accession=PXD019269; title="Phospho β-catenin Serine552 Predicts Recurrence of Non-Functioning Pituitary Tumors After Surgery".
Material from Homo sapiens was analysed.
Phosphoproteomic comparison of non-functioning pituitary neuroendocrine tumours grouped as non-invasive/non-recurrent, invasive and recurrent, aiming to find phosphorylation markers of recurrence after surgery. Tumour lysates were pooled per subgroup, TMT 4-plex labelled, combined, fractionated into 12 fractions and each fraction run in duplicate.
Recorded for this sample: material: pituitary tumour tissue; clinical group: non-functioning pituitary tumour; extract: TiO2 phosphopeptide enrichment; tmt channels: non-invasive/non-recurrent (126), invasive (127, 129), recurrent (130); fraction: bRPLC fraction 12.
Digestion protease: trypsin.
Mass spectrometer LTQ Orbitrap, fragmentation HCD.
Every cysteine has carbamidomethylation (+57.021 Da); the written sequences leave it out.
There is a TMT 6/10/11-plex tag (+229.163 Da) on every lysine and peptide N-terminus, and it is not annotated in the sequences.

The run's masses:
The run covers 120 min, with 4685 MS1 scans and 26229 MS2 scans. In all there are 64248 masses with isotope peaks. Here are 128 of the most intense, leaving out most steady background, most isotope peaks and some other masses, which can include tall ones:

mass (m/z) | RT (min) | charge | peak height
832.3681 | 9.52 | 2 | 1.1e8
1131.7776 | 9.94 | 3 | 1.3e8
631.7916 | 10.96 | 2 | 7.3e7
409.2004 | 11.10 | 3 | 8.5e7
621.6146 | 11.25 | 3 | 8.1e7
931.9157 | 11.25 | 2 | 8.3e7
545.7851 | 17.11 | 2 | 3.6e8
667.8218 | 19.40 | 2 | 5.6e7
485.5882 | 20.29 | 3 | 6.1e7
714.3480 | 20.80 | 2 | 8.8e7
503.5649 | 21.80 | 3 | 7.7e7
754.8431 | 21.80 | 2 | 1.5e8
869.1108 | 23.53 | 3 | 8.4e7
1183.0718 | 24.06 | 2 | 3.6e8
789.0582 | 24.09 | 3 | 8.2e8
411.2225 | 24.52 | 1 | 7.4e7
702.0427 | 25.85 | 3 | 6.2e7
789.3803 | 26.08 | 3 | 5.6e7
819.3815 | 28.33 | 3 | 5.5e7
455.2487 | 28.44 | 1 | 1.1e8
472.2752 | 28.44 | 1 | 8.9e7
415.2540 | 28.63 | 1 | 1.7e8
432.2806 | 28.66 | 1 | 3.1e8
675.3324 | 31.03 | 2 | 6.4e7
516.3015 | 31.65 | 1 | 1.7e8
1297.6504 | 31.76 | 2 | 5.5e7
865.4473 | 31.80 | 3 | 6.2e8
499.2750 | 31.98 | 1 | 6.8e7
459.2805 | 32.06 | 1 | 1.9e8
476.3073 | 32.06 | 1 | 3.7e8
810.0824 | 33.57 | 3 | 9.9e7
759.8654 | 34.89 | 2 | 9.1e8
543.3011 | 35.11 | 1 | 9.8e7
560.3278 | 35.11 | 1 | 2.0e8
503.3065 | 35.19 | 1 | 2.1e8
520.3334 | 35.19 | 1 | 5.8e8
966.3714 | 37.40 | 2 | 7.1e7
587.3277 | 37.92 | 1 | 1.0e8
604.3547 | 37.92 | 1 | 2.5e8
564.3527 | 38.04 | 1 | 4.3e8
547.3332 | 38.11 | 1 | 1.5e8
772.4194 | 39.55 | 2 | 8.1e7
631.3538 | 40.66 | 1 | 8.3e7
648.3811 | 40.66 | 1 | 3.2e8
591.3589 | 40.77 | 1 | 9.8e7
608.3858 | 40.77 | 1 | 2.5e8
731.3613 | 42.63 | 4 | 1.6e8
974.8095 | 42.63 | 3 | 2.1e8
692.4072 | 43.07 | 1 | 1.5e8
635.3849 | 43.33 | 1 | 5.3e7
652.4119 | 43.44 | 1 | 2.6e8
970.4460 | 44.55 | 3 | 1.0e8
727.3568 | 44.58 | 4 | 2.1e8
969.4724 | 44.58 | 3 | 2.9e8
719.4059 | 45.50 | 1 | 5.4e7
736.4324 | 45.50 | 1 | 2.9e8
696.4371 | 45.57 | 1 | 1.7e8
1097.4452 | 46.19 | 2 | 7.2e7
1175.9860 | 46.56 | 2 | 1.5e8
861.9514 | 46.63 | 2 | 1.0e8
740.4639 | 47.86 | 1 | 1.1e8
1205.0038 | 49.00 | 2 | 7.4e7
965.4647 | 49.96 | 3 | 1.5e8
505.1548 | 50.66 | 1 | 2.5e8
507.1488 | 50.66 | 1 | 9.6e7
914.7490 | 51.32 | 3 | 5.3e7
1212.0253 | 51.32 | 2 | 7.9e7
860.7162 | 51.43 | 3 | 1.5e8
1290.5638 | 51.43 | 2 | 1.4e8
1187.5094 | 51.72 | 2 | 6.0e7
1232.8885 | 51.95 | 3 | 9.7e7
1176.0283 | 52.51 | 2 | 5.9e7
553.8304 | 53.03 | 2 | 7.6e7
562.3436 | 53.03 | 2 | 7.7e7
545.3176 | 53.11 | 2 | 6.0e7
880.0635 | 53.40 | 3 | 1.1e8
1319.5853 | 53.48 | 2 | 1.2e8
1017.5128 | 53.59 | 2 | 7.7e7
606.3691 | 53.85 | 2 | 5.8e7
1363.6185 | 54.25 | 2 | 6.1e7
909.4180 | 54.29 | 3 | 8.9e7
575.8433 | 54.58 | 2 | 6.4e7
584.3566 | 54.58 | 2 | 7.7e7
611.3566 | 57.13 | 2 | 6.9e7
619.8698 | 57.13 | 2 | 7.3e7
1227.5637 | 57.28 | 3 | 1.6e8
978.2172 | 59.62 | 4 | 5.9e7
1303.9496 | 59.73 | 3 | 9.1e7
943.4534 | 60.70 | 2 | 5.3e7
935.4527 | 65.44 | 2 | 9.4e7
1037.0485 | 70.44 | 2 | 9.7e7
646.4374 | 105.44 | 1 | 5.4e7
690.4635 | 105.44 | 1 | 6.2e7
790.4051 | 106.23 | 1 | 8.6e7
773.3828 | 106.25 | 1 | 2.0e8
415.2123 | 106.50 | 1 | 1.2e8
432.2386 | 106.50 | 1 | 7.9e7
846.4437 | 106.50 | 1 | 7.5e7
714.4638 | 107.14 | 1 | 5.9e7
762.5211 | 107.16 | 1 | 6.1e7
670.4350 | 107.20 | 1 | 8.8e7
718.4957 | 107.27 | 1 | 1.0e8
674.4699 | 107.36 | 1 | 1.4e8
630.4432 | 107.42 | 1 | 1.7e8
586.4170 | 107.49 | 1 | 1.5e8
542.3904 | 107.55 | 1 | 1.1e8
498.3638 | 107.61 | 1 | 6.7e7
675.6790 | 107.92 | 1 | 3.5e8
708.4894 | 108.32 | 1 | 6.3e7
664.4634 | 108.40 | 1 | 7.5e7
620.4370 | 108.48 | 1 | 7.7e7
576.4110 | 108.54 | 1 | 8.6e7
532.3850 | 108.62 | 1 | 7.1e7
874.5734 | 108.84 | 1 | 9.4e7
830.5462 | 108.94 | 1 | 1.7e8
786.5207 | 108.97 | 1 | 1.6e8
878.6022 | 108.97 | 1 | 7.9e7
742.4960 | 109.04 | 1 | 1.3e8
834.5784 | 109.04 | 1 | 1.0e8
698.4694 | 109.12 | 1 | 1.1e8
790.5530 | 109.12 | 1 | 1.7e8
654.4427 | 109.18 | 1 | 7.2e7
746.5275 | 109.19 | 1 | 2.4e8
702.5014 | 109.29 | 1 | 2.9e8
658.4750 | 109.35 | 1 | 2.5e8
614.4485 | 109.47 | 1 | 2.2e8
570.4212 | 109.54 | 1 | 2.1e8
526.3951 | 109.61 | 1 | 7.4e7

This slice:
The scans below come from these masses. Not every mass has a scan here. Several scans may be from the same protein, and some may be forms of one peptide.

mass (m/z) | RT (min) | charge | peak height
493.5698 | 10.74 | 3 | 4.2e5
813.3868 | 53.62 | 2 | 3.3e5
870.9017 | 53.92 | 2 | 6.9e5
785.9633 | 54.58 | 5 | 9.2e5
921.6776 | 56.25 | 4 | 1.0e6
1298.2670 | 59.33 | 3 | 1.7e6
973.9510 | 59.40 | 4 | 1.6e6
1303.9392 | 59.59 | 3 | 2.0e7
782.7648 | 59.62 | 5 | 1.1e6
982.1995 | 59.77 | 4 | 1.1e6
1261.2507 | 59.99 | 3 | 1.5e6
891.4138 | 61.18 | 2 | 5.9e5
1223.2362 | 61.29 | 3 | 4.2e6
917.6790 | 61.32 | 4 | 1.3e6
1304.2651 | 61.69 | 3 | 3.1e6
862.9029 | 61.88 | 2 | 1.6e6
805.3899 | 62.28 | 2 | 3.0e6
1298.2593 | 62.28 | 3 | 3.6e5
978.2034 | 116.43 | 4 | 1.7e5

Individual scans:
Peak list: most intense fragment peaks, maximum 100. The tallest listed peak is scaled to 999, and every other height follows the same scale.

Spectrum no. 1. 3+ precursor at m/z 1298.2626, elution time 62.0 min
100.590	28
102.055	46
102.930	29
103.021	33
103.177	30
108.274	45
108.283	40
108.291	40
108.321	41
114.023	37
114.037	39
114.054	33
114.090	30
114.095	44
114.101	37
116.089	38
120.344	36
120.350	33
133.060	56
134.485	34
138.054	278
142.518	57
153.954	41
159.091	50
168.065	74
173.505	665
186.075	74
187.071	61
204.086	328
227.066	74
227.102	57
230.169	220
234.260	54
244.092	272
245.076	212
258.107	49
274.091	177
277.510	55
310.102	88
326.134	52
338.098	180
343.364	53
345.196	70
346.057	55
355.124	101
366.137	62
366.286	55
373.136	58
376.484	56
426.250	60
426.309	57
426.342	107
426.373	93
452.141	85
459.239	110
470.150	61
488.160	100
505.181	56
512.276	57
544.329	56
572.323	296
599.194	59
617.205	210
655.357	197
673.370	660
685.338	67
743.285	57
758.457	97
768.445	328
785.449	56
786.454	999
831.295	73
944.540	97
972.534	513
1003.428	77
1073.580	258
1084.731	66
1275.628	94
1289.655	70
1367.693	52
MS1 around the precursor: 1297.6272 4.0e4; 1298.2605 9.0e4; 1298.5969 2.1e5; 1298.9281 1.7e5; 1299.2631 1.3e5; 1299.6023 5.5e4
Ion assignments: imm. E at 102.055 | imm. W at 159.091 | GE internal at 187.071 | y(2)-NH3+ at 227.066 | intact tag at 230.169 | y(2)+ at 244.092 | ED internal at 245.076 | EQ internal at 258.107 | b(1)+ at 345.196 | y(3)-H2O+ at 355.124 | y(3)+ at 373.136 | b(2)+ at 459.239 | y(4)-H2O+ at 470.150 | y(4)+ at 488.160 | a(3)+ at 544.329 | b(3)+ at 572.323 | y(5)-H2O+ at 599.194 | y(5)+ at 617.205 | b(4)-H2O+ at 655.357 | b(4)+ at 673.370 | a(5)+ at 758.457 | b(5)-H2O+ at 768.445 | b(5)+ at 786.454 | y(7)+ at 831.295 | a(6)+ at 944.540 | b(6)+ at 972.534 | b(7)+ at 1073.580 | b(9)+ at 1275.628
Best candidate: DNLTLWTSDMQGDGEEQNKEALQDVEDEN[Ammonia-loss]Q
Conf.: speculative, 30%
Alternatives: DNLTLWTSDMQGDGEEQNKEALQDVEDENQ[Ammonia-loss] - speculative, 10%

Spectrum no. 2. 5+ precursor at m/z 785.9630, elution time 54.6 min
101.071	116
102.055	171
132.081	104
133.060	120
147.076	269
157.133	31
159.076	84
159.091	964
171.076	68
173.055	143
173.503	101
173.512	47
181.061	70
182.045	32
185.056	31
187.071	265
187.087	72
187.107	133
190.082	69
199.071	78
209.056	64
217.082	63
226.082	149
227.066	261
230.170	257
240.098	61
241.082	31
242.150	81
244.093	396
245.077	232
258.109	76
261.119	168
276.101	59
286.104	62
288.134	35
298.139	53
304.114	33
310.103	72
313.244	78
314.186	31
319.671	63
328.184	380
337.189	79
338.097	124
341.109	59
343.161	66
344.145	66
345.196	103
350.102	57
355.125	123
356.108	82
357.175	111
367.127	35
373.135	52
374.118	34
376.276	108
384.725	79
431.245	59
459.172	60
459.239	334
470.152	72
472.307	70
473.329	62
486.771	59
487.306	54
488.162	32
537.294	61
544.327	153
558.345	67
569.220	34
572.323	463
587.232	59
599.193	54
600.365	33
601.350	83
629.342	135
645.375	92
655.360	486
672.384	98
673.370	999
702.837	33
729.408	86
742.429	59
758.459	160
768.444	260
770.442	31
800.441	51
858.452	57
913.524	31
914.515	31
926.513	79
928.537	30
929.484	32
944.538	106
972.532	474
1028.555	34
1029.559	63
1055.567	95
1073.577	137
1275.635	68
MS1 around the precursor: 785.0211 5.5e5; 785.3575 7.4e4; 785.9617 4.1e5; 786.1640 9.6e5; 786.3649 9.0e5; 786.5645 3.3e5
Ion assignments: imm. Q at 101.071 | imm. E at 102.055 | y(1)+ at 147.076 | GE-CO internal at 159.076 | imm. W at 159.091 | GD internal at 173.055 | GE internal at 187.071 | ED-CO internal at 217.082 | ED-H2O internal at 227.066 | intact tag at 230.170 | EQ-H2O internal at 240.098 | LQ internal at 242.150 | y(2)-NH3+ at 244.093 | ED internal at 245.077 | EQ internal at 258.109 | y(2)+ at 261.119 | M[Oxidation]Q internal at 276.101 | TSD-H2O internal at 286.104 | WT internal at 288.134 | TSD internal at 304.114 | QDV internal at 343.161 | DVE internal at 344.145 | b(1)+ at 345.196 | SDM[Oxidation] internal at 350.102 | EDE-H2O internal at 356.108 | LQD internal at 357.175 | y(3)-NH3+ at 373.135 | EDE internal at 374.118 | a(2)+ at 431.245 | DVED internal at 459.172 | b(2)+ at 459.239 | NK internal at 472.307 | KE internal at 487.306 | y(4)-NH3+ at 488.162 | a(3)+ at 544.327 | KEA internal at 558.345 | b(3)+ at 572.323 | QNK internal at 600.365 | NKE internal at 601.350 | a(4)+ at 645.375 | b(4)-H2O+ at 655.360 | NKEA internal at 672.384 | b(4)+ at 673.370 | EQNK internal at 729.408 | b(5)-H2O+ at 768.444 | a(6)+ at 944.538 | b(6)+ at 972.532 | b(7)-H2O+ at 1055.567 | b(7)+ at 1073.577 | b(9)+ at 1275.635
Best candidate: DNLTLWTSDM[Oxidation]QGDGEEQNKEALQDVEDENQ
Conf.: good, 90%

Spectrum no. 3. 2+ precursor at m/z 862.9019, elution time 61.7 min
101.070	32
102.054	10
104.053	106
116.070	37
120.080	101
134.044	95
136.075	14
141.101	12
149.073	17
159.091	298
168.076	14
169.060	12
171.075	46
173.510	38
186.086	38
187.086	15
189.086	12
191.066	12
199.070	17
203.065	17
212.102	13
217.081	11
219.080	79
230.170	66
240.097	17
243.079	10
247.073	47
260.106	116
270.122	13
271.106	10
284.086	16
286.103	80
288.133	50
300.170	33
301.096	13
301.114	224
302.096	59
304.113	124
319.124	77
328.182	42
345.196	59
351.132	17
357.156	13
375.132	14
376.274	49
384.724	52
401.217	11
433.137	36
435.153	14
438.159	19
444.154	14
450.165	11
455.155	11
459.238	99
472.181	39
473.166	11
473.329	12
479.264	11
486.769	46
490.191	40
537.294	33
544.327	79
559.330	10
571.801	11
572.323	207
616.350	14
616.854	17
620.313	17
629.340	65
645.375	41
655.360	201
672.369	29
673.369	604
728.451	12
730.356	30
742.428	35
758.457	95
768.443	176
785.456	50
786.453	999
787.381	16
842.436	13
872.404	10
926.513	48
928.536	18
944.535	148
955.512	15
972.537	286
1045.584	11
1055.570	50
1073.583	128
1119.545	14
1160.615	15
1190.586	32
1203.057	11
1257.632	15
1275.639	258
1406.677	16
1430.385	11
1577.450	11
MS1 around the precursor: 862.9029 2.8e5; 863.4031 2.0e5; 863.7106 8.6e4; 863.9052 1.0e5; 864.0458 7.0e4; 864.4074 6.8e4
Relative to scan 2, this peptide measures about 2200.99 Da lighter. The peaks in common include that scan's b(1)+, b(2)+, b(3)+, b(4)+, b(6)+, b(7)+ and b(9)+.
Ion assignments: imm. Q at 101.070 | imm. M at 104.053 | y(1)+ at 134.044 | imm. W at 159.091 | TS-H2O internal at 171.075 | QG internal at 186.086 | TS internal at 189.086 | y(2)+ at 191.066 | SD internal at 203.065 | DM-CO internal at 219.080 | intact tag at 230.170 | DM internal at 247.073 | MQ internal at 260.106 | WT-H2O internal at 270.122 | TSD-H2O internal at 286.103 | WT internal at 288.133 | LW internal at 300.170 | y(3)-H2O+ at 301.114 | y(3)-NH3+ at 302.096 | TSD internal at 304.113 | y(3)+ at 319.124 | b(1)+ at 345.196 | DMQ internal at 375.132 | TLW internal at 401.217 | y(4)-NH3+ at 433.137 | TSDM internal at 435.153 | y(4)+ at 450.165 | b(2)+ at 459.238 | WTSD internal at 490.191 | a(3)+ at 544.327 | b(3)+ at 572.323 | a(4)+ at 645.375 | b(4)-H2O+ at 655.360 | b(4)+ at 673.369 | a(5)+ at 758.457 | b(5)-H2O+ at 768.443 | b(5)+ at 786.453 | a(6)+ at 944.535 | b(6)-NH3+ at 955.512 | b(6)+ at 972.537 | a(7)+ at 1045.584 | b(7)-H2O+ at 1055.570 | b(7)+ at 1073.583 | b(8)+ at 1160.615 | b(9)-H2O+ at 1257.632 | b(9)+ at 1275.639 | b(10)+ at 1406.677
Best candidate: DNLTLWTSDMQGD
Conf.: firm, 99%

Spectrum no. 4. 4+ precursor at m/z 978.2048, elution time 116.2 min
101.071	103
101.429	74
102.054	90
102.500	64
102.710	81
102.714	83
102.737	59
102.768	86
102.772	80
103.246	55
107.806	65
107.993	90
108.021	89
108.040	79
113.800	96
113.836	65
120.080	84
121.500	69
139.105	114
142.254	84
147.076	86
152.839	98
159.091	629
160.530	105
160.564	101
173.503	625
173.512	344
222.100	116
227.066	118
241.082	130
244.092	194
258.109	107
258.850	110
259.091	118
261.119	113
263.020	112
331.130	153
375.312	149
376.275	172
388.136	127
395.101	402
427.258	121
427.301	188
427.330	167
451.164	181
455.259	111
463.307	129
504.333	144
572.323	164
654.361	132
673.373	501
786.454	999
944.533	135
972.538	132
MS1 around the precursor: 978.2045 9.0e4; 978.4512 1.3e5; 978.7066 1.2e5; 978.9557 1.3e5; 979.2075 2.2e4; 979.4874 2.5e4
Compared with scan 2, the neutral mass is about 15.99 Da lighter. The peaks in common include that scan's b(3)+, b(4)+, b(6)+, y(1)+ and y(2)+.
Ion assignments: imm. Q at 101.071 | imm. E at 102.054 | y(1)+ at 147.076 | imm. W at 159.091 | y(2)-NH3+ at 244.092 | y(2)+ at 261.119 | b(3)+ at 572.323 | b(4)+ at 673.373 | b(5)+ at 786.454 | a(6)+ at 944.533 | b(6)+ at 972.538
Best candidate: DNLTLWTSDMQGDGEEQNKEALQDVEDENQ
Conf.: tentative, 60%

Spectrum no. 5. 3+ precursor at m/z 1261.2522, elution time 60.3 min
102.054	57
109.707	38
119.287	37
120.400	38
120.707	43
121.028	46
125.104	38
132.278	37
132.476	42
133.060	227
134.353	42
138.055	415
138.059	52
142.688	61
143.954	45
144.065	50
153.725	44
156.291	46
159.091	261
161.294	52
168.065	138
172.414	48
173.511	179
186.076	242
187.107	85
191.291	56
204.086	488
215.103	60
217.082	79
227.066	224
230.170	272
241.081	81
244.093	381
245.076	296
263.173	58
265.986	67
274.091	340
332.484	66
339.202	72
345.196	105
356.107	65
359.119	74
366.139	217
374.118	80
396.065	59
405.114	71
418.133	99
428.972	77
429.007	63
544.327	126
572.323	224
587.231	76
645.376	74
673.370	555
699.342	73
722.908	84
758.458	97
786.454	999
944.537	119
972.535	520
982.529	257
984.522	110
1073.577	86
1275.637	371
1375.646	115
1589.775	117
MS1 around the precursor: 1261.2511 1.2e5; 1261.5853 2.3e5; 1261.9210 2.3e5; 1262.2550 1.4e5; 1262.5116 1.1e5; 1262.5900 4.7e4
Compared with scan 3, the neutral mass is about 2056.95 Da heavier. Shared peaks include that scan's b(1)+, b(3)+, b(4)+, b(5)+, b(6)+, b(7)+ and b(9)+.
Ion assignments: imm. E at 102.054 | y(1)+ at 133.060 | imm. W at 159.091 | DV-CO internal at 187.107 | DV internal at 215.103 | intact tag at 230.170 | y(2)-H2O+ at 244.093 | y(2)-NH3+ at 245.076 | b(1)+ at 345.196 | EDE-H2O internal at 356.107 | y(3)-H2O+ at 359.119 | EDE internal at 374.118 | a(3)+ at 544.327 | b(3)+ at 572.323 | y(5)-H2O+ at 587.231 | a(4)+ at 645.376 | b(4)+ at 673.370 | a(5)+ at 758.458 | b(5)+ at 786.454 | a(6)+ at 944.537 | b(6)+ at 972.535 | b(7)+ at 1073.577 | b(9)+ at 1275.637 | b(20)++ at 1375.646
Best candidate: DNLTLWTSDMQGDGEEQNKEALQDVEDEN
Conf.: good, 90%

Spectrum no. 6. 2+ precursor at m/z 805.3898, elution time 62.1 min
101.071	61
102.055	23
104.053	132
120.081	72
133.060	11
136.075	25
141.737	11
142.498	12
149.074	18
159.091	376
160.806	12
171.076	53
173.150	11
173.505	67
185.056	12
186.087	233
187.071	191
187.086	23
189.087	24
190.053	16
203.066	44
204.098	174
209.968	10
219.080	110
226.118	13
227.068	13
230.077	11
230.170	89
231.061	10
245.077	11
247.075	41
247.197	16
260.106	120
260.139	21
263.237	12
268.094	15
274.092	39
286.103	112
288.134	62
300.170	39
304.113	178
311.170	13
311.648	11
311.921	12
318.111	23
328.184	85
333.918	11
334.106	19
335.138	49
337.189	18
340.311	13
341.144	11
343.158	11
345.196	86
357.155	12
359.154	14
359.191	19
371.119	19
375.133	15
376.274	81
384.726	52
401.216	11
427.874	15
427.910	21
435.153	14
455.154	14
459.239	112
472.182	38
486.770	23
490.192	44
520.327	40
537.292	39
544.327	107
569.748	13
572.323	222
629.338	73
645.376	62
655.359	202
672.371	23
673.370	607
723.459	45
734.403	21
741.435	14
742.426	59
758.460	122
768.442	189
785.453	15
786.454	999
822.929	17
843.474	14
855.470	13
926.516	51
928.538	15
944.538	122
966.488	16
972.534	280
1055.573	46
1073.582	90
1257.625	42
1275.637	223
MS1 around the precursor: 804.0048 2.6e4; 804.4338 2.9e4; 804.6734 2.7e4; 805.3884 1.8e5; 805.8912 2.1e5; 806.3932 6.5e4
Against scan 3, the neutral mass is about 115.02 Da lighter. Shared peaks include scan 3's b(1)+, b(2)+, b(3)+, b(4)+, b(5)+, b(6)+, b(7)+ and b(9)+. Shifted by that mass: scan 3's y(3)+ to 204.098 (y(2)+ here), y(4)+ to 335.138 (y(3)+ here).
Ion assignments: imm. Q at 101.071 | imm. M at 104.053 | imm. W at 159.091 | TS-H2O internal at 171.076 | SD-H2O internal at 185.056 | y(2)-H2O+ at 186.087 | y(2)-NH3+ at 187.071 | TS internal at 189.087 | SD internal at 203.066 | y(2)+ at 204.098 | DM-CO internal at 219.080 | intact tag at 230.170 | DM internal at 247.075 | MQ internal at 260.106 | WT-CO internal at 260.139 | TSD-H2O internal at 286.103 | WT internal at 288.134 | LW internal at 300.170 | TSD internal at 304.113 | y(3)-NH3+ at 318.111 | SDM internal at 334.106 | y(3)+ at 335.138 | b(1)+ at 345.196 | DMQ internal at 375.133 | TLW internal at 401.216 | TSDM internal at 435.153 | b(2)+ at 459.239 | WTSD internal at 490.192 | a(3)+ at 544.327 | b(3)+ at 572.323 | a(4)+ at 645.376 | b(4)-H2O+ at 655.359 | b(4)+ at 673.370 | a(5)+ at 758.460 | b(5)-H2O+ at 768.442 | b(5)+ at 786.454 | a(6)+ at 944.538 | b(6)+ at 972.534 | b(7)-H2O+ at 1055.573 | b(7)+ at 1073.582 | b(9)-H2O+ at 1257.625 | b(9)+ at 1275.637
Best candidate: DNLTLWTSDMQG
Conf.: firm, 99%

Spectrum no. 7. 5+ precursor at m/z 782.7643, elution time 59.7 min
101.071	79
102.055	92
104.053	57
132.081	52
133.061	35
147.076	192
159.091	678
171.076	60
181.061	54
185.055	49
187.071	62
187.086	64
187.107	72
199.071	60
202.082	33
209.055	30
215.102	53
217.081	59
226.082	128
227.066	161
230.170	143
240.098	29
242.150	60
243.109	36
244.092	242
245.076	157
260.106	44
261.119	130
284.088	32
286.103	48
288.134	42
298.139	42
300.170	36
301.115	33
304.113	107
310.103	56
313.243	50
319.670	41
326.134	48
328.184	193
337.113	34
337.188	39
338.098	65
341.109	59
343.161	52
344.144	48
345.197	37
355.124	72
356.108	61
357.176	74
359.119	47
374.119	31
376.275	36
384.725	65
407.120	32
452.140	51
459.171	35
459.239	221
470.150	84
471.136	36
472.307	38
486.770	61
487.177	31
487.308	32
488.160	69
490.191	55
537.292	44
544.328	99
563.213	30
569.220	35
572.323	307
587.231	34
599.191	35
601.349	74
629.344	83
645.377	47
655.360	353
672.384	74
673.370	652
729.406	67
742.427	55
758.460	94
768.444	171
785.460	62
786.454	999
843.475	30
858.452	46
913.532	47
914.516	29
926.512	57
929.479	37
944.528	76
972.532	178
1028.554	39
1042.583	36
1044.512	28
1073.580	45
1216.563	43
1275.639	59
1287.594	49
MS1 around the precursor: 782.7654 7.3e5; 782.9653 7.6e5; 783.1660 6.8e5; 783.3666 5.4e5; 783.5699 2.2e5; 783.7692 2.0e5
Relative to scan 2, the neutral mass is about 15.99 Da lighter. Shared peaks include that scan's b(2)+, b(3)+, b(4)+, b(6)+, b(7)+, b(9)+, y(1)+ and y(2)+.
Ion assignments: imm. Q at 101.071 | imm. E at 102.055 | imm. M at 104.053 | y(1)+ at 147.076 | imm. W at 159.091 | GE internal at 187.071 | DV-CO internal at 187.107 | DV internal at 215.102 | ED-CO internal at 217.081 | ED-H2O internal at 227.066 | intact tag at 230.170 | LQ internal at 242.150 | y(2)-H2O+ at 243.109 | y(2)-NH3+ at 244.092 | ED internal at 245.076 | MQ internal at 260.106 | y(2)+ at 261.119 | TSD-H2O internal at 286.103 | WT internal at 288.134 | LW internal at 300.170 | QGD internal at 301.115 | TSD internal at 304.113 | DVE-H2O internal at 326.134 | DEN-H2O internal at 341.109 | QDV internal at 343.161 | DVE internal at 344.144 | b(1)+ at 345.197 | EDE-H2O internal at 356.108 | LQD internal at 357.176 | DEN internal at 359.119 | EDE internal at 374.119 | DVED internal at 459.171 | b(2)+ at 459.239 | NK internal at 472.307 | y(4)-H2O+ at 487.177 | KE internal at 487.308 | y(4)-NH3+ at 488.160 | WTSD internal at 490.191 | a(3)+ at 544.328 | b(3)+ at 572.323 | NKE internal at 601.349 | a(4)+ at 645.377 | b(4)-H2O+ at 655.360 | NKEA internal at 672.384 | b(4)+ at 673.370 | EQNK internal at 729.406 | a(5)+ at 758.460 | b(5)-H2O+ at 768.444 | b(5)+ at 786.454 | b(6)+ at 972.532 | b(7)+ at 1073.580 | b(9)+ at 1275.639
Best candidate: DNLTLWTSDMQGDGEEQNKEALQDVEDENQ
Conf.: good, 90%

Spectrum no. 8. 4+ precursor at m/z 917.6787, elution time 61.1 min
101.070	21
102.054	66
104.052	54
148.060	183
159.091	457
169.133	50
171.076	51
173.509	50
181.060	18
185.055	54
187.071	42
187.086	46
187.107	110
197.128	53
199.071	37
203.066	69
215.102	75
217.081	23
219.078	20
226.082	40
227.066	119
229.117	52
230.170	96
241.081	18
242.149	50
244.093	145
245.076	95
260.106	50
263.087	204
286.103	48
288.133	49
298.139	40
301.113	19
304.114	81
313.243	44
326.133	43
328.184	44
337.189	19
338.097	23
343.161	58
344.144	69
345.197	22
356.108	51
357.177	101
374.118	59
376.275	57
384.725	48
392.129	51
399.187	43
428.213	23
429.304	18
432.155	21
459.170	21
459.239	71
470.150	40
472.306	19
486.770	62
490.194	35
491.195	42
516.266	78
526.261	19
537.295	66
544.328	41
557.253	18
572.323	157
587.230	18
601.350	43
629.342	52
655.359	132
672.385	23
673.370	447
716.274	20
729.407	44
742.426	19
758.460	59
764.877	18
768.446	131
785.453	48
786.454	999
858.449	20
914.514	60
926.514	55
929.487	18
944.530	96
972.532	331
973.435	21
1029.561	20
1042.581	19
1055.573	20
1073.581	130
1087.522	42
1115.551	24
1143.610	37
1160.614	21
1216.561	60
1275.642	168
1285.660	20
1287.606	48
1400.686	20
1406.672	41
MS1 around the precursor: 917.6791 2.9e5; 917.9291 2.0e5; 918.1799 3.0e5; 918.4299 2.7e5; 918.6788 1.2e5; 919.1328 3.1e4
Relative to scan 5, this peptide measures about 114.05 Da lighter. Recurring here: that scan's b(1)+, b(3)+, b(4)+, b(5)+, b(6)+, b(7)+ and b(9)+.
Ion assignments: imm. Q at 101.070 | imm. E at 102.054 | imm. M at 104.052 | y(1)+ at 148.060 | imm. W at 159.091 | SD-H2O internal at 185.055 | GE internal at 187.071 | DV-CO internal at 187.107 | SD internal at 203.066 | DV internal at 215.102 | VE internal at 229.117 | intact tag at 230.170 | LQ internal at 242.149 | QD internal at 244.093 | y(2)-H2O+ at 245.076 | MQ internal at 260.106 | y(2)+ at 263.087 | TSD-H2O internal at 286.103 | WT internal at 288.133 | QGD internal at 301.113 | TSD internal at 304.114 | DVE-H2O internal at 326.133 | QDV internal at 343.161 | DVE internal at 344.144 | b(1)+ at 345.197 | LQD internal at 357.177 | y(3)-H2O+ at 374.118 | y(3)+ at 392.129 | ALQD internal at 428.213 | DMQG internal at 432.155 | DVED internal at 459.170 | b(2)+ at 459.239 | NK internal at 472.306 | WTSD internal at 490.194 | y(4)+ at 491.195 | a(3)+ at 544.328 | b(3)+ at 572.323 | NKE internal at 601.350 | b(4)-H2O+ at 655.359 | NKEA internal at 672.385 | b(4)+ at 673.370 | y(6)-H2O+ at 716.274 | EQNK internal at 729.407 | a(5)+ at 758.460 | b(5)-H2O+ at 768.446 | b(5)+ at 786.454 | b(6)+ at 972.532 | b(7)-H2O+ at 1055.573 | b(7)+ at 1073.581 | b(8)+ at 1160.614 | b(9)+ at 1275.642 | b(10)+ at 1406.672
Best candidate: DNLTLWTSDMQGDGEEQNKEALQDVEDE
Conf.: firm, 99%

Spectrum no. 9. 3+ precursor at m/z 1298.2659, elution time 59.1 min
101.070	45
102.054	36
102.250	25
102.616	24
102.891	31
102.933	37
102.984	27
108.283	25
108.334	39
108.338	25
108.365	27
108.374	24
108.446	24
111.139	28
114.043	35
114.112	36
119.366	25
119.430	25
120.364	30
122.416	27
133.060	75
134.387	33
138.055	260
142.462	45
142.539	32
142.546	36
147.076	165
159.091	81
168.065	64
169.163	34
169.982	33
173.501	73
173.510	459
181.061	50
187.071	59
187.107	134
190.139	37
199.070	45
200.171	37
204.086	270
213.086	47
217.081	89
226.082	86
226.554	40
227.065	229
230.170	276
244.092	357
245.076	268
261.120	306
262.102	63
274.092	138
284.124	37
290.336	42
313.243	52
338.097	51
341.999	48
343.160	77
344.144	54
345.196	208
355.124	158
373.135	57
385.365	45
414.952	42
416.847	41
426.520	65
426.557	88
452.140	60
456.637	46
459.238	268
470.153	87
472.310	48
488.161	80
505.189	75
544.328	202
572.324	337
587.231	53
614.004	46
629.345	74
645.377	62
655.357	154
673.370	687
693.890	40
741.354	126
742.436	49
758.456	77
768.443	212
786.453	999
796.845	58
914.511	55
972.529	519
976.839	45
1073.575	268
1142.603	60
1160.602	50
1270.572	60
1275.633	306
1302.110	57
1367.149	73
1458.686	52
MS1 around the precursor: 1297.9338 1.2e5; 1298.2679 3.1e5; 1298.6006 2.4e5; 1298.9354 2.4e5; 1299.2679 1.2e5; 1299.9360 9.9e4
Ion assignments: no assignments
Best candidate: no confident match

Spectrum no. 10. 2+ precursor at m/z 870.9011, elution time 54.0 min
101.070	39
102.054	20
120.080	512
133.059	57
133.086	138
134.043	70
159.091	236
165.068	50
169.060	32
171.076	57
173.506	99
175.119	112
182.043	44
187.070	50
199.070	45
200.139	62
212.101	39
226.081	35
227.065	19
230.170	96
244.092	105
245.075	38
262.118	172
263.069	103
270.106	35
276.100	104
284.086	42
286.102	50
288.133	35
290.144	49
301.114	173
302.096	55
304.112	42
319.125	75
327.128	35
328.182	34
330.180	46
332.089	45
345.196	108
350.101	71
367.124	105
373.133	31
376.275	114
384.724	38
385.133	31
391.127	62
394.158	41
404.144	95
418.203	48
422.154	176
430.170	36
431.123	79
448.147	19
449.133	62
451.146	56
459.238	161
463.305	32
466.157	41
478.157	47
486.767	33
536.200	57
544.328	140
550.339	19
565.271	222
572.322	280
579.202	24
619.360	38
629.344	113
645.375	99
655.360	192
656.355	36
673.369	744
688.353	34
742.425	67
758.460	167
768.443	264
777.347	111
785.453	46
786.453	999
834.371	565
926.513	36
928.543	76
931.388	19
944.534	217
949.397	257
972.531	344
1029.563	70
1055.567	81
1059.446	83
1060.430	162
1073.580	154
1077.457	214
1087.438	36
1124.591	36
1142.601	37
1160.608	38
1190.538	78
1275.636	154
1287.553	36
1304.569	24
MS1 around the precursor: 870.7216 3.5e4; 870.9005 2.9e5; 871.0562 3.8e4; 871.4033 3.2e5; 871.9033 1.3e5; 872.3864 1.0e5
Against scan 3, this peptide measures about 16.00 Da heavier. Recurring here: that scan's b(4)+, b(5)+, b(6)+, b(7)+, b(8)+, b(9)+, y(1)+ and y(3)+. Shifted by that mass: that scan's y(4)+ to 466.157.
Ion assignments: imm. Q at 101.070 | y(1)+ at 134.043 | imm. W at 159.091 | intact tag at 230.170 | DM[Oxidation] internal at 263.069 | M[Oxidation]Q internal at 276.100 | TSD-H2O internal at 286.102 | WT internal at 288.133 | y(3)-H2O+ at 301.114 | y(3)-NH3+ at 302.096 | TSD internal at 304.112 | y(3)+ at 319.125 | SDM[Oxidation]-H2O internal at 332.089 | b(1)+ at 345.196 | SDM[Oxidation] internal at 350.101 | DM[Oxidation]Q internal at 391.127 | y(4)-H2O+ at 448.147 | y(4)-NH3+ at 449.133 | TSDM[Oxidation] internal at 451.146 | b(2)+ at 459.238 | y(4)+ at 466.157 | SDM[Oxidation]Q internal at 478.157 | a(3)+ at 544.328 | b(3)+ at 572.322 | a(4)+ at 645.375 | b(4)-H2O+ at 655.360 | b(4)+ at 673.369 | a(5)+ at 758.460 | b(5)-H2O+ at 768.443 | b(5)+ at 786.453 | a(6)+ at 944.534 | b(6)+ at 972.531 | b(7)-H2O+ at 1055.567 | b(7)+ at 1073.580 | b(8)-H2O+ at 1142.601 | b(8)+ at 1160.608 | b(9)+ at 1275.636
Best candidate: DNLTLWTSDM[Oxidation]QGD
Conf.: firm, 99%

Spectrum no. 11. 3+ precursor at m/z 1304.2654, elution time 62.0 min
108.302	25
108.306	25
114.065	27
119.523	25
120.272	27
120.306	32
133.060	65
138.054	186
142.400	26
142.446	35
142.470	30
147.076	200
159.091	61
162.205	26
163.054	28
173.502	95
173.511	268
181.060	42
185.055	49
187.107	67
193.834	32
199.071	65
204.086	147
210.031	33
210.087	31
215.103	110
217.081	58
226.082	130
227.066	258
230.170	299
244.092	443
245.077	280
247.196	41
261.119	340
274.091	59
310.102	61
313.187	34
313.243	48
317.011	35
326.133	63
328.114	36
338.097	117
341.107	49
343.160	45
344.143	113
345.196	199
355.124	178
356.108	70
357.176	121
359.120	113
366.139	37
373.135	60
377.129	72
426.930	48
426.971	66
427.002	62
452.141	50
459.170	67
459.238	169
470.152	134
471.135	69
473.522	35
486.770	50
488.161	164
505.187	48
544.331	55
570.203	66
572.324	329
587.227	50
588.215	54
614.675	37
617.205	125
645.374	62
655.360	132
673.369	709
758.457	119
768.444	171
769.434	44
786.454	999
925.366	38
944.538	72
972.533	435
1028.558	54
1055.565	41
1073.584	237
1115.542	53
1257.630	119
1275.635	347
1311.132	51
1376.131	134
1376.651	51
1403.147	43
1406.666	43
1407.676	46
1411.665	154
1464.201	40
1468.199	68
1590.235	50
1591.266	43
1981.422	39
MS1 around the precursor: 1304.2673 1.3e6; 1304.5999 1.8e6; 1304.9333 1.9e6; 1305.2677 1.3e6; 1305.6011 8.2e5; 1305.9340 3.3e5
Ion assignments: y(1)+ at 147.076 | imm. W at 159.091 | DV-CO internal at 187.107 | DV internal at 215.103 | ED-CO internal at 217.081 | ED-H2O internal at 227.066 | intact tag at 230.170 | y(2)-NH3+ at 244.092 | ED internal at 245.077 | y(2)+ at 261.119 | ALQ internal at 313.187 | DVE-H2O internal at 326.133 | DEN-H2O internal at 341.107 | QDV internal at 343.160 | DVE internal at 344.143 | b(1)+ at 345.196 | LQD internal at 357.176 | DEN internal at 359.120 | y(3)-NH3+ at 373.135 | DVED internal at 459.170 | b(2)+ at 459.238 | y(4)-NH3+ at 488.161 | y(4)+ at 505.187 | a(3)+ at 544.331 | b(3)+ at 572.324 | y(5)-NH3+ at 617.205 | a(4)+ at 645.374 | b(4)-H2O+ at 655.360 | b(4)+ at 673.369 | a(5)+ at 758.457 | b(5)-H2O+ at 768.444 | b(5)-NH3+ at 769.434 | b(5)+ at 786.454 | a(6)+ at 944.538 | b(6)+ at 972.533 | b(7)-H2O+ at 1055.565 | b(7)+ at 1073.584 | b(9)-H2O+ at 1257.630 | b(9)+ at 1275.635 | b(20)++ at 1376.131 | b(21)-NH3++ at 1403.147 | b(10)+ at 1406.666 | b(10)+ isotope at 1407.676 | b(21)++ at 1411.665 | b(22)++ at 1468.199
Best candidate: DNLTLWTSDMQGDGEEQN[Deamidated]KEALQDVEDENQ
Conf.: tentative, 45%
Alternatives: DNLTLWTSDMQGDGEEQ[Deamidated]NKEALQDVEDENQ - speculative, 25%; DNLTLWTSDMQ[Deamidated]GDGEEQNKEALQDVEDENQ - speculative, 20%

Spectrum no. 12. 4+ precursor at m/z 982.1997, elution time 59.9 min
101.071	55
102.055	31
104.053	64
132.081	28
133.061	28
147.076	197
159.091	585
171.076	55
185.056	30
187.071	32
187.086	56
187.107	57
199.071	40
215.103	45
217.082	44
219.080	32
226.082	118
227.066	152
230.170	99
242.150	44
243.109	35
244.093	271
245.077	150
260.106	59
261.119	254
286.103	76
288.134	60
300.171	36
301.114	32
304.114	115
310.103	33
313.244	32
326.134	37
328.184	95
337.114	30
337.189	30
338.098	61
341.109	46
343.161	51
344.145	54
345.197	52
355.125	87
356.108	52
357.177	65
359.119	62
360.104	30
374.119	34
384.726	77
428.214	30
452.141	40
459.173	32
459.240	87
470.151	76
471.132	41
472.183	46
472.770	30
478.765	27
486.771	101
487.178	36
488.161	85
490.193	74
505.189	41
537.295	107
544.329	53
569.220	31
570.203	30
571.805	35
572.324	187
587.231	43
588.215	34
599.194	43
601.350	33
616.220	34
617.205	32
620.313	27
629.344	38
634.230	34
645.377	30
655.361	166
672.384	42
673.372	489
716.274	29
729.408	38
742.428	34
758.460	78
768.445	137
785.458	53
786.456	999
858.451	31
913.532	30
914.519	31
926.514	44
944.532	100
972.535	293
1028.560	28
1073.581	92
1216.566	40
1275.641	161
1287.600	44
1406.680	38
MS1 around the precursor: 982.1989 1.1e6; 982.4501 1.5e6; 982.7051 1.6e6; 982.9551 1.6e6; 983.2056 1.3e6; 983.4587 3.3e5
The same neutral mass as scan 2, in a different charge state, but 5 min later. The peaks in common include that scan's b(2)+, b(3)+, b(4)+, b(6)+, b(7)+, b(9)+, y(1)+ and y(2)+.
Ion assignments: imm. Q at 101.071 | imm. E at 102.055 | imm. M at 104.053 | y(1)+ at 147.076 | imm. W at 159.091 | GE internal at 187.071 | DV-CO internal at 187.107 | DV internal at 215.103 | ED-CO internal at 217.082 | ED-H2O internal at 227.066 | intact tag at 230.170 | LQ internal at 242.150 | y(2)-H2O+ at 243.109 | y(2)-NH3+ at 244.093 | ED internal at 245.077 | y(2)+ at 261.119 | TSD-H2O internal at 286.103 | WT internal at 288.134 | LW internal at 300.171 | QGD internal at 301.114 | TSD internal at 304.114 | DVE-H2O internal at 326.134 | DEN-H2O internal at 341.109 | QDV internal at 343.161 | DVE internal at 344.145 | b(1)+ at 345.197 | EDE-H2O internal at 356.108 | LQD internal at 357.177 | DEN internal at 359.119 | EDE internal at 374.119 | ALQD internal at 428.214 | DVED internal at 459.173 | b(2)+ at 459.240 | y(4)-H2O+ at 487.178 | y(4)-NH3+ at 488.161 | WTSD internal at 490.193 | y(4)+ at 505.189 | a(3)+ at 544.329 | b(3)+ at 572.324 | NKE internal at 601.350 | y(5)-H2O+ at 616.220 | y(5)-NH3+ at 617.205 | y(5)+ at 634.230 | a(4)+ at 645.377 | b(4)-H2O+ at 655.361 | NKEA internal at 672.384 | b(4)+ at 673.372 | y(6)-NH3+ at 716.274 | EQNK internal at 729.408 | a(5)+ at 758.460 | b(5)-H2O+ at 768.445 | b(5)+ at 786.456 | b(6)+ at 972.535 | b(7)+ at 1073.581 | b(9)+ at 1275.641
Best candidate: DNLTLWTSDM[Oxidation]QGDGEEQNKEALQDVEDENQ
Conf.: good, 90%

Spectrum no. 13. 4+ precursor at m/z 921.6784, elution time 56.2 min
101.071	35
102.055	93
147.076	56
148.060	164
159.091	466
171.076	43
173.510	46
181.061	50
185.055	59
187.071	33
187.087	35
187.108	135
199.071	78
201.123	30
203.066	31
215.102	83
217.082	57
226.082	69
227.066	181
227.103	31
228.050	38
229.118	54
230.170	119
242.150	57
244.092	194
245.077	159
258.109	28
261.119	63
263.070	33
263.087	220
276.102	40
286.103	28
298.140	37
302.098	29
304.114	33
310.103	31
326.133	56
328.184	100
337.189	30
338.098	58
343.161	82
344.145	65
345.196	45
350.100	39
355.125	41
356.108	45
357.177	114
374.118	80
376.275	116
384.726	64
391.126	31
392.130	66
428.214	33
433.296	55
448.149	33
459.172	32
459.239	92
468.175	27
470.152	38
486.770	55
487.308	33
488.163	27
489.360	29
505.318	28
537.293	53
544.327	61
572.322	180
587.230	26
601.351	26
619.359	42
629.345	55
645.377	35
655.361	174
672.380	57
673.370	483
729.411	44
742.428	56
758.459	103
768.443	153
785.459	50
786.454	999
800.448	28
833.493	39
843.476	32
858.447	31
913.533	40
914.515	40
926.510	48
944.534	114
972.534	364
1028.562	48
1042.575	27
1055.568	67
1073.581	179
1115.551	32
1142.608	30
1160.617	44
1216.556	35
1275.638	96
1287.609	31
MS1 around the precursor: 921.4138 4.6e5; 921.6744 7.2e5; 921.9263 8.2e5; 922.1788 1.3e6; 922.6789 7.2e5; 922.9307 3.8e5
Relative to scan 8, this peptide measures about 16.00 Da heavier. The peaks in common include that scan's b(5)+, b(6)+, b(7)+, b(8)+, b(9)+, y(1)+, y(2)+ and y(3)+.
Ion assignments: imm. Q at 101.071 | imm. E at 102.055 | y(1)+ at 148.060 | imm. W at 159.091 | SD-H2O internal at 185.055 | GE internal at 187.071 | DV-CO internal at 187.108 | VE-CO internal at 201.123 | SD internal at 203.066 | DV internal at 215.102 | VE internal at 229.118 | intact tag at 230.170 | LQ internal at 242.150 | QD internal at 244.092 | y(2)-H2O+ at 245.077 | EQ internal at 258.109 | DM[Oxidation] internal at 263.070 | y(2)+ at 263.087 | M[Oxidation]Q internal at 276.102 | TSD-H2O internal at 286.103 | DGE internal at 302.098 | TSD internal at 304.114 | DVE-H2O internal at 326.133 | QDV internal at 343.161 | DVE internal at 344.145 | b(1)+ at 345.196 | SDM[Oxidation] internal at 350.100 | LQD internal at 357.177 | y(3)-H2O+ at 374.118 | DM[Oxidation]Q internal at 391.126 | y(3)+ at 392.130 | ALQD internal at 428.214 | DM[Oxidation]QG internal at 448.149 | DVED internal at 459.172 | b(2)+ at 459.239 | KE internal at 487.308 | a(3)+ at 544.327 | b(3)+ at 572.322 | NKE internal at 601.351 | a(4)+ at 645.377 | b(4)-H2O+ at 655.361 | b(4)+ at 673.370 | EQNK internal at 729.411 | a(5)+ at 758.459 | b(5)-H2O+ at 768.443 | b(5)+ at 786.454 | a(6)+ at 944.534 | b(6)+ at 972.534 | b(7)-H2O+ at 1055.568 | b(7)+ at 1073.581 | b(8)-H2O+ at 1142.608 | b(8)+ at 1160.617 | b(9)+ at 1275.638
Best candidate: DNLTLWTSDM[Oxidation]QGDGEEQNKEALQDVEDE
Conf.: good, 90%

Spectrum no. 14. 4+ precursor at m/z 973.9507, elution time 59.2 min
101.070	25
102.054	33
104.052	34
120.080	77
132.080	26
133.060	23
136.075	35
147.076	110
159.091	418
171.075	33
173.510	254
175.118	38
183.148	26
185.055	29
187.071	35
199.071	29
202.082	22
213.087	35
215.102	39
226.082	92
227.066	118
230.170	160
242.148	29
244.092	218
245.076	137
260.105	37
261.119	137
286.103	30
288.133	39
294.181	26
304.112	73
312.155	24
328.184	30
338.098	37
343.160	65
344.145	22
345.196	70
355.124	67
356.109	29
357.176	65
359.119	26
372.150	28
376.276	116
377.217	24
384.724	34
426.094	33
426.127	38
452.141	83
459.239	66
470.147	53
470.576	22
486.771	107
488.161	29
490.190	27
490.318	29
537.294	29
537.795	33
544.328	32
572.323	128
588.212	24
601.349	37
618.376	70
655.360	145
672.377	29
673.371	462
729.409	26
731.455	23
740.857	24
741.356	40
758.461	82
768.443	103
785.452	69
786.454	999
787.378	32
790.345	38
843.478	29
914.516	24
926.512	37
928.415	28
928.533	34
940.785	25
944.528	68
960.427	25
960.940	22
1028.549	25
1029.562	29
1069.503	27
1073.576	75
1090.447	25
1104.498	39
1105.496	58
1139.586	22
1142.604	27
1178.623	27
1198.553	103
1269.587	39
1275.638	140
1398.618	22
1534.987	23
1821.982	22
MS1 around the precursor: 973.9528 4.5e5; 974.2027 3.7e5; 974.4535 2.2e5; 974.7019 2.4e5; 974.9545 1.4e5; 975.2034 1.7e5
Ion assignments: imm. Q at 101.070 | imm. E at 102.054 | imm. M at 104.052 | y(1)+ at 147.076 | imm. W at 159.091 | GE internal at 187.071 | DV internal at 215.102 | y(2)-H2O+ at 226.082 | y(2)-NH3+ at 227.066 | intact tag at 230.170 | LQ internal at 242.148 | y(2)+ at 244.092 | ED internal at 245.076 | MQ internal at 260.105 | TSD-H2O internal at 286.103 | WT internal at 288.133 | TSD internal at 304.112 | QDV internal at 343.160 | DVE internal at 344.145 | b(1)+ at 345.196 | y(3)-H2O+ at 355.124 | y(3)-NH3+ at 356.109 | LQD internal at 357.176 | GDGE internal at 359.119 | EQN internal at 372.150 | b(2)+ at 459.239 | y(4)-H2O+ at 470.147 | y(4)+ at 488.161 | WTSD internal at 490.190 | a(3)+ at 544.328 | b(3)+ at 572.323 | NKE internal at 601.349 | b(4)-H2O+ at 655.360 | b(4)+ at 673.371 | EQNK internal at 729.409 | a(5)+ at 758.461 | b(5)-H2O+ at 768.443 | b(5)+ at 786.454 | b(7)+ at 1073.576 | b(8)-H2O+ at 1142.604 | b(9)+ at 1275.638
Best candidate: DNLTLWTSDMQGDGEEQNKEALQDVEDEN[Ammonia-loss]Q
Conf.: speculative, 35%

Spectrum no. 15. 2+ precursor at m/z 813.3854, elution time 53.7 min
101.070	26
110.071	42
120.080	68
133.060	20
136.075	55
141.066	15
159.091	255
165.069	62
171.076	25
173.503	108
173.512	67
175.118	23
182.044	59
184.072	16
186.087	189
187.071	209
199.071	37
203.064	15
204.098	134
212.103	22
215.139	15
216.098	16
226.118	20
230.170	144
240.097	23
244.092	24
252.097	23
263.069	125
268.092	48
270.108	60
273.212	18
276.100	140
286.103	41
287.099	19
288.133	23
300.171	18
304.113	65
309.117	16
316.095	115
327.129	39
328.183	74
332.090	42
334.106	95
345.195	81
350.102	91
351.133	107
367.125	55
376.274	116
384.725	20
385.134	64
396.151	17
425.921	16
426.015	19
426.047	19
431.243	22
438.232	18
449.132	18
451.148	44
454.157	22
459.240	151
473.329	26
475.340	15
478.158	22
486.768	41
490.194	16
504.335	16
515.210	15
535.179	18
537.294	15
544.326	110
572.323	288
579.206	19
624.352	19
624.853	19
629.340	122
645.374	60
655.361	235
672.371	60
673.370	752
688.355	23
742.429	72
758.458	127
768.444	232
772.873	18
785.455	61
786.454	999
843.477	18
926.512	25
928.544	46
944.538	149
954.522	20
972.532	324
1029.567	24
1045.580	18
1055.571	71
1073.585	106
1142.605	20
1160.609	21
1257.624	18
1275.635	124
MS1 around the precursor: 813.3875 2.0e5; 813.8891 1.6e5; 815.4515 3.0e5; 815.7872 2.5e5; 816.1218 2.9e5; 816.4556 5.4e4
Relative to scan 6, this peptide measures about 15.99 Da heavier. The peaks in common include that scan's b(2)+, b(3)+, b(4)+, b(5)+, b(6)+, b(7)+, b(9)+ and y(2)+. Moved by the same mass: scan 6's y(3)+ to 351.133.
Ion assignments: imm. Q at 101.070 | imm. W at 159.091 | y(2)-H2O+ at 186.087 | y(2)-NH3+ at 187.071 | SD internal at 203.064 | y(2)+ at 204.098 | LT internal at 215.139 | intact tag at 230.170 | DM[Oxidation] internal at 263.069 | M[Oxidation]Q internal at 276.100 | TSD-H2O internal at 286.103 | WT internal at 288.133 | LW internal at 300.171 | TSD internal at 304.113 | SDM[Oxidation]-H2O internal at 332.090 | y(3)-NH3+ at 334.106 | b(1)+ at 345.195 | SDM[Oxidation] internal at 350.102 | y(3)+ at 351.133 | a(2)+ at 431.243 | y(4)-NH3+ at 449.132 | TSDM[Oxidation] internal at 451.148 | b(2)+ at 459.240 | SDM[Oxidation]Q internal at 478.158 | WTSD internal at 490.194 | y(5)-H2O+ at 535.179 | a(3)+ at 544.326 | b(3)+ at 572.323 | a(4)+ at 645.374 | b(4)-H2O+ at 655.361 | b(4)+ at 673.370 | a(5)+ at 758.458 | b(5)-H2O+ at 768.444 | b(5)+ at 786.454 | a(6)+ at 944.538 | b(6)-H2O+ at 954.522 | b(6)+ at 972.532 | a(7)+ at 1045.580 | b(7)-H2O+ at 1055.571 | b(7)+ at 1073.585 | b(8)-H2O+ at 1142.605 | b(8)+ at 1160.609 | b(9)-H2O+ at 1257.624 | b(9)+ at 1275.635
Best candidate: DNLTLWTSDM[Oxidation]QG
Conf.: firm, 99%

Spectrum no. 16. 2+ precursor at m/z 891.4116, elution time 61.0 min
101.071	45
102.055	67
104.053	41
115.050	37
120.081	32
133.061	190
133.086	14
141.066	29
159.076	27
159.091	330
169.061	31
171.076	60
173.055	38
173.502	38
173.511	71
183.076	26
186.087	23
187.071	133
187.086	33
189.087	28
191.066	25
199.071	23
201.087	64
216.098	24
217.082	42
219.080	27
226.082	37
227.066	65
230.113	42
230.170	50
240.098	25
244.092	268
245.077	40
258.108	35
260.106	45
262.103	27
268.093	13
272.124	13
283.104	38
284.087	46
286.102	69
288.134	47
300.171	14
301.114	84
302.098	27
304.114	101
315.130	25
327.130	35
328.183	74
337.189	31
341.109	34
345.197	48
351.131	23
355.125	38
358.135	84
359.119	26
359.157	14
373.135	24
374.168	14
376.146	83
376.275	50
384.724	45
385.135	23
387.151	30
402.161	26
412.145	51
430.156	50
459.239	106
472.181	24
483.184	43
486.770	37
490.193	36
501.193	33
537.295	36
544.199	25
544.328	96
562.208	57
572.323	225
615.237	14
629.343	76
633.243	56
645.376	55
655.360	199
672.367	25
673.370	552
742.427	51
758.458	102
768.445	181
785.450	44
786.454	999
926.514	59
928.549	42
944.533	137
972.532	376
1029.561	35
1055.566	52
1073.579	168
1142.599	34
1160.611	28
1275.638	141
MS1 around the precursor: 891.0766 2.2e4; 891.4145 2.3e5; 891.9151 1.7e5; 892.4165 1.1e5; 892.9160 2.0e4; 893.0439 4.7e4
Compared with scan 3, the neutral mass is about 57.02 Da heavier. The peaks in common include scan 3's b(2)+, b(3)+, b(4)+, b(5)+, b(6)+, b(7)+, b(8)+ and b(9)+. Moved by the same mass: that scan's y(1)+ to 191.066 (y(2)+ here), y(3)+ to 376.146 (y(4)+ here).
Ion assignments: imm. Q at 101.071 | imm. M at 104.053 | imm. W at 159.091 | TS-H2O internal at 171.076 | y(2)-H2O+ at 173.055 | QG internal at 186.087 | TS internal at 189.087 | y(2)+ at 191.066 | intact tag at 230.170 | MQ internal at 260.106 | TSD-H2O internal at 286.102 | WT internal at 288.134 | LW internal at 300.171 | QGD internal at 301.114 | TSD internal at 304.114 | b(1)+ at 345.197 | y(4)-H2O+ at 358.135 | y(4)-NH3+ at 359.119 | y(4)+ at 376.146 | b(2)+ at 459.239 | WTSD internal at 490.193 | a(3)+ at 544.328 | b(3)+ at 572.323 | a(4)+ at 645.376 | b(4)-H2O+ at 655.360 | b(4)+ at 673.370 | a(5)+ at 758.458 | b(5)-H2O+ at 768.445 | b(5)+ at 786.454 | a(6)+ at 944.533 | b(6)+ at 972.532 | b(7)-H2O+ at 1055.566 | b(7)+ at 1073.579 | b(8)-H2O+ at 1142.599 | b(8)+ at 1160.611 | b(9)+ at 1275.638
Best candidate: DNLTLWTSDMQGDG
Conf.: firm, 99%

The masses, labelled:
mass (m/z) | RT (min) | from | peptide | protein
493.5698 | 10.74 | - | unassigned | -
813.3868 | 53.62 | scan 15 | DNLTLWTSDM[Oxidation]QG | YWHAE
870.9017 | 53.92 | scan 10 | DNLTLWTSDM[Oxidation]QGD | YWHAE
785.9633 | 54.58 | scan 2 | DNLTLWTSDM[Oxidation]QGDGEEQNKEALQDVEDENQ | YWHAE
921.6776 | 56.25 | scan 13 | DNLTLWTSDM[Oxidation]QGDGEEQNKEALQDVEDE | YWHAE
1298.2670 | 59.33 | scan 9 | unassigned | -
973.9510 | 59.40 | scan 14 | DNLTLWTSDMQGDGEEQNKEALQDVEDEN[Ammonia-loss]Q (only a guess) | YWHAE, if the peptide is right
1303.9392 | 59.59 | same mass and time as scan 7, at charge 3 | DNLTLWTSDMQGDGEEQNKEALQDVEDENQ | YWHAE
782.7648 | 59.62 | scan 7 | DNLTLWTSDMQGDGEEQNKEALQDVEDENQ | YWHAE
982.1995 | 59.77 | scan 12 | DNLTLWTSDM[Oxidation]QGDGEEQNKEALQDVEDENQ | YWHAE
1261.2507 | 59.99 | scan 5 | DNLTLWTSDMQGDGEEQNKEALQDVEDEN | YWHAE
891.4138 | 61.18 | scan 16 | DNLTLWTSDMQGDG | YWHAE
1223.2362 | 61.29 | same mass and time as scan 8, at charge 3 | DNLTLWTSDMQGDGEEQNKEALQDVEDE | YWHAE
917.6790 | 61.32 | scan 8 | DNLTLWTSDMQGDGEEQNKEALQDVEDE | YWHAE
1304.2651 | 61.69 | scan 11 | DNLTLWTSDMQGDGEEQN[Deamidated]KEALQDVEDENQ (site uncertain) | YWHAE
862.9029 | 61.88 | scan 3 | DNLTLWTSDMQGD | YWHAE
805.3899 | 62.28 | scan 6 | DNLTLWTSDMQG | YWHAE
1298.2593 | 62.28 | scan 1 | DNLTLWTSDMQGDGEEQNKEALQDVEDEN[Ammonia-loss]Q (only a guess) | YWHAE, if the peptide is right
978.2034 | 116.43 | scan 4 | DNLTLWTSDMQGDGEEQNKEALQDVEDENQ (uncertain) | YWHAE, if the peptide is right

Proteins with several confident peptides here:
- Scans 2, 3, 5, 6, 7, 8, 10, 11, 12, 13, 15 and 16: 6 peptides of 14-3-3 protein epsilon (YWHAE, P62258). These scans cover residues 226-255 of its 255 residues. Scans 1, 4 and 14 may belong here too.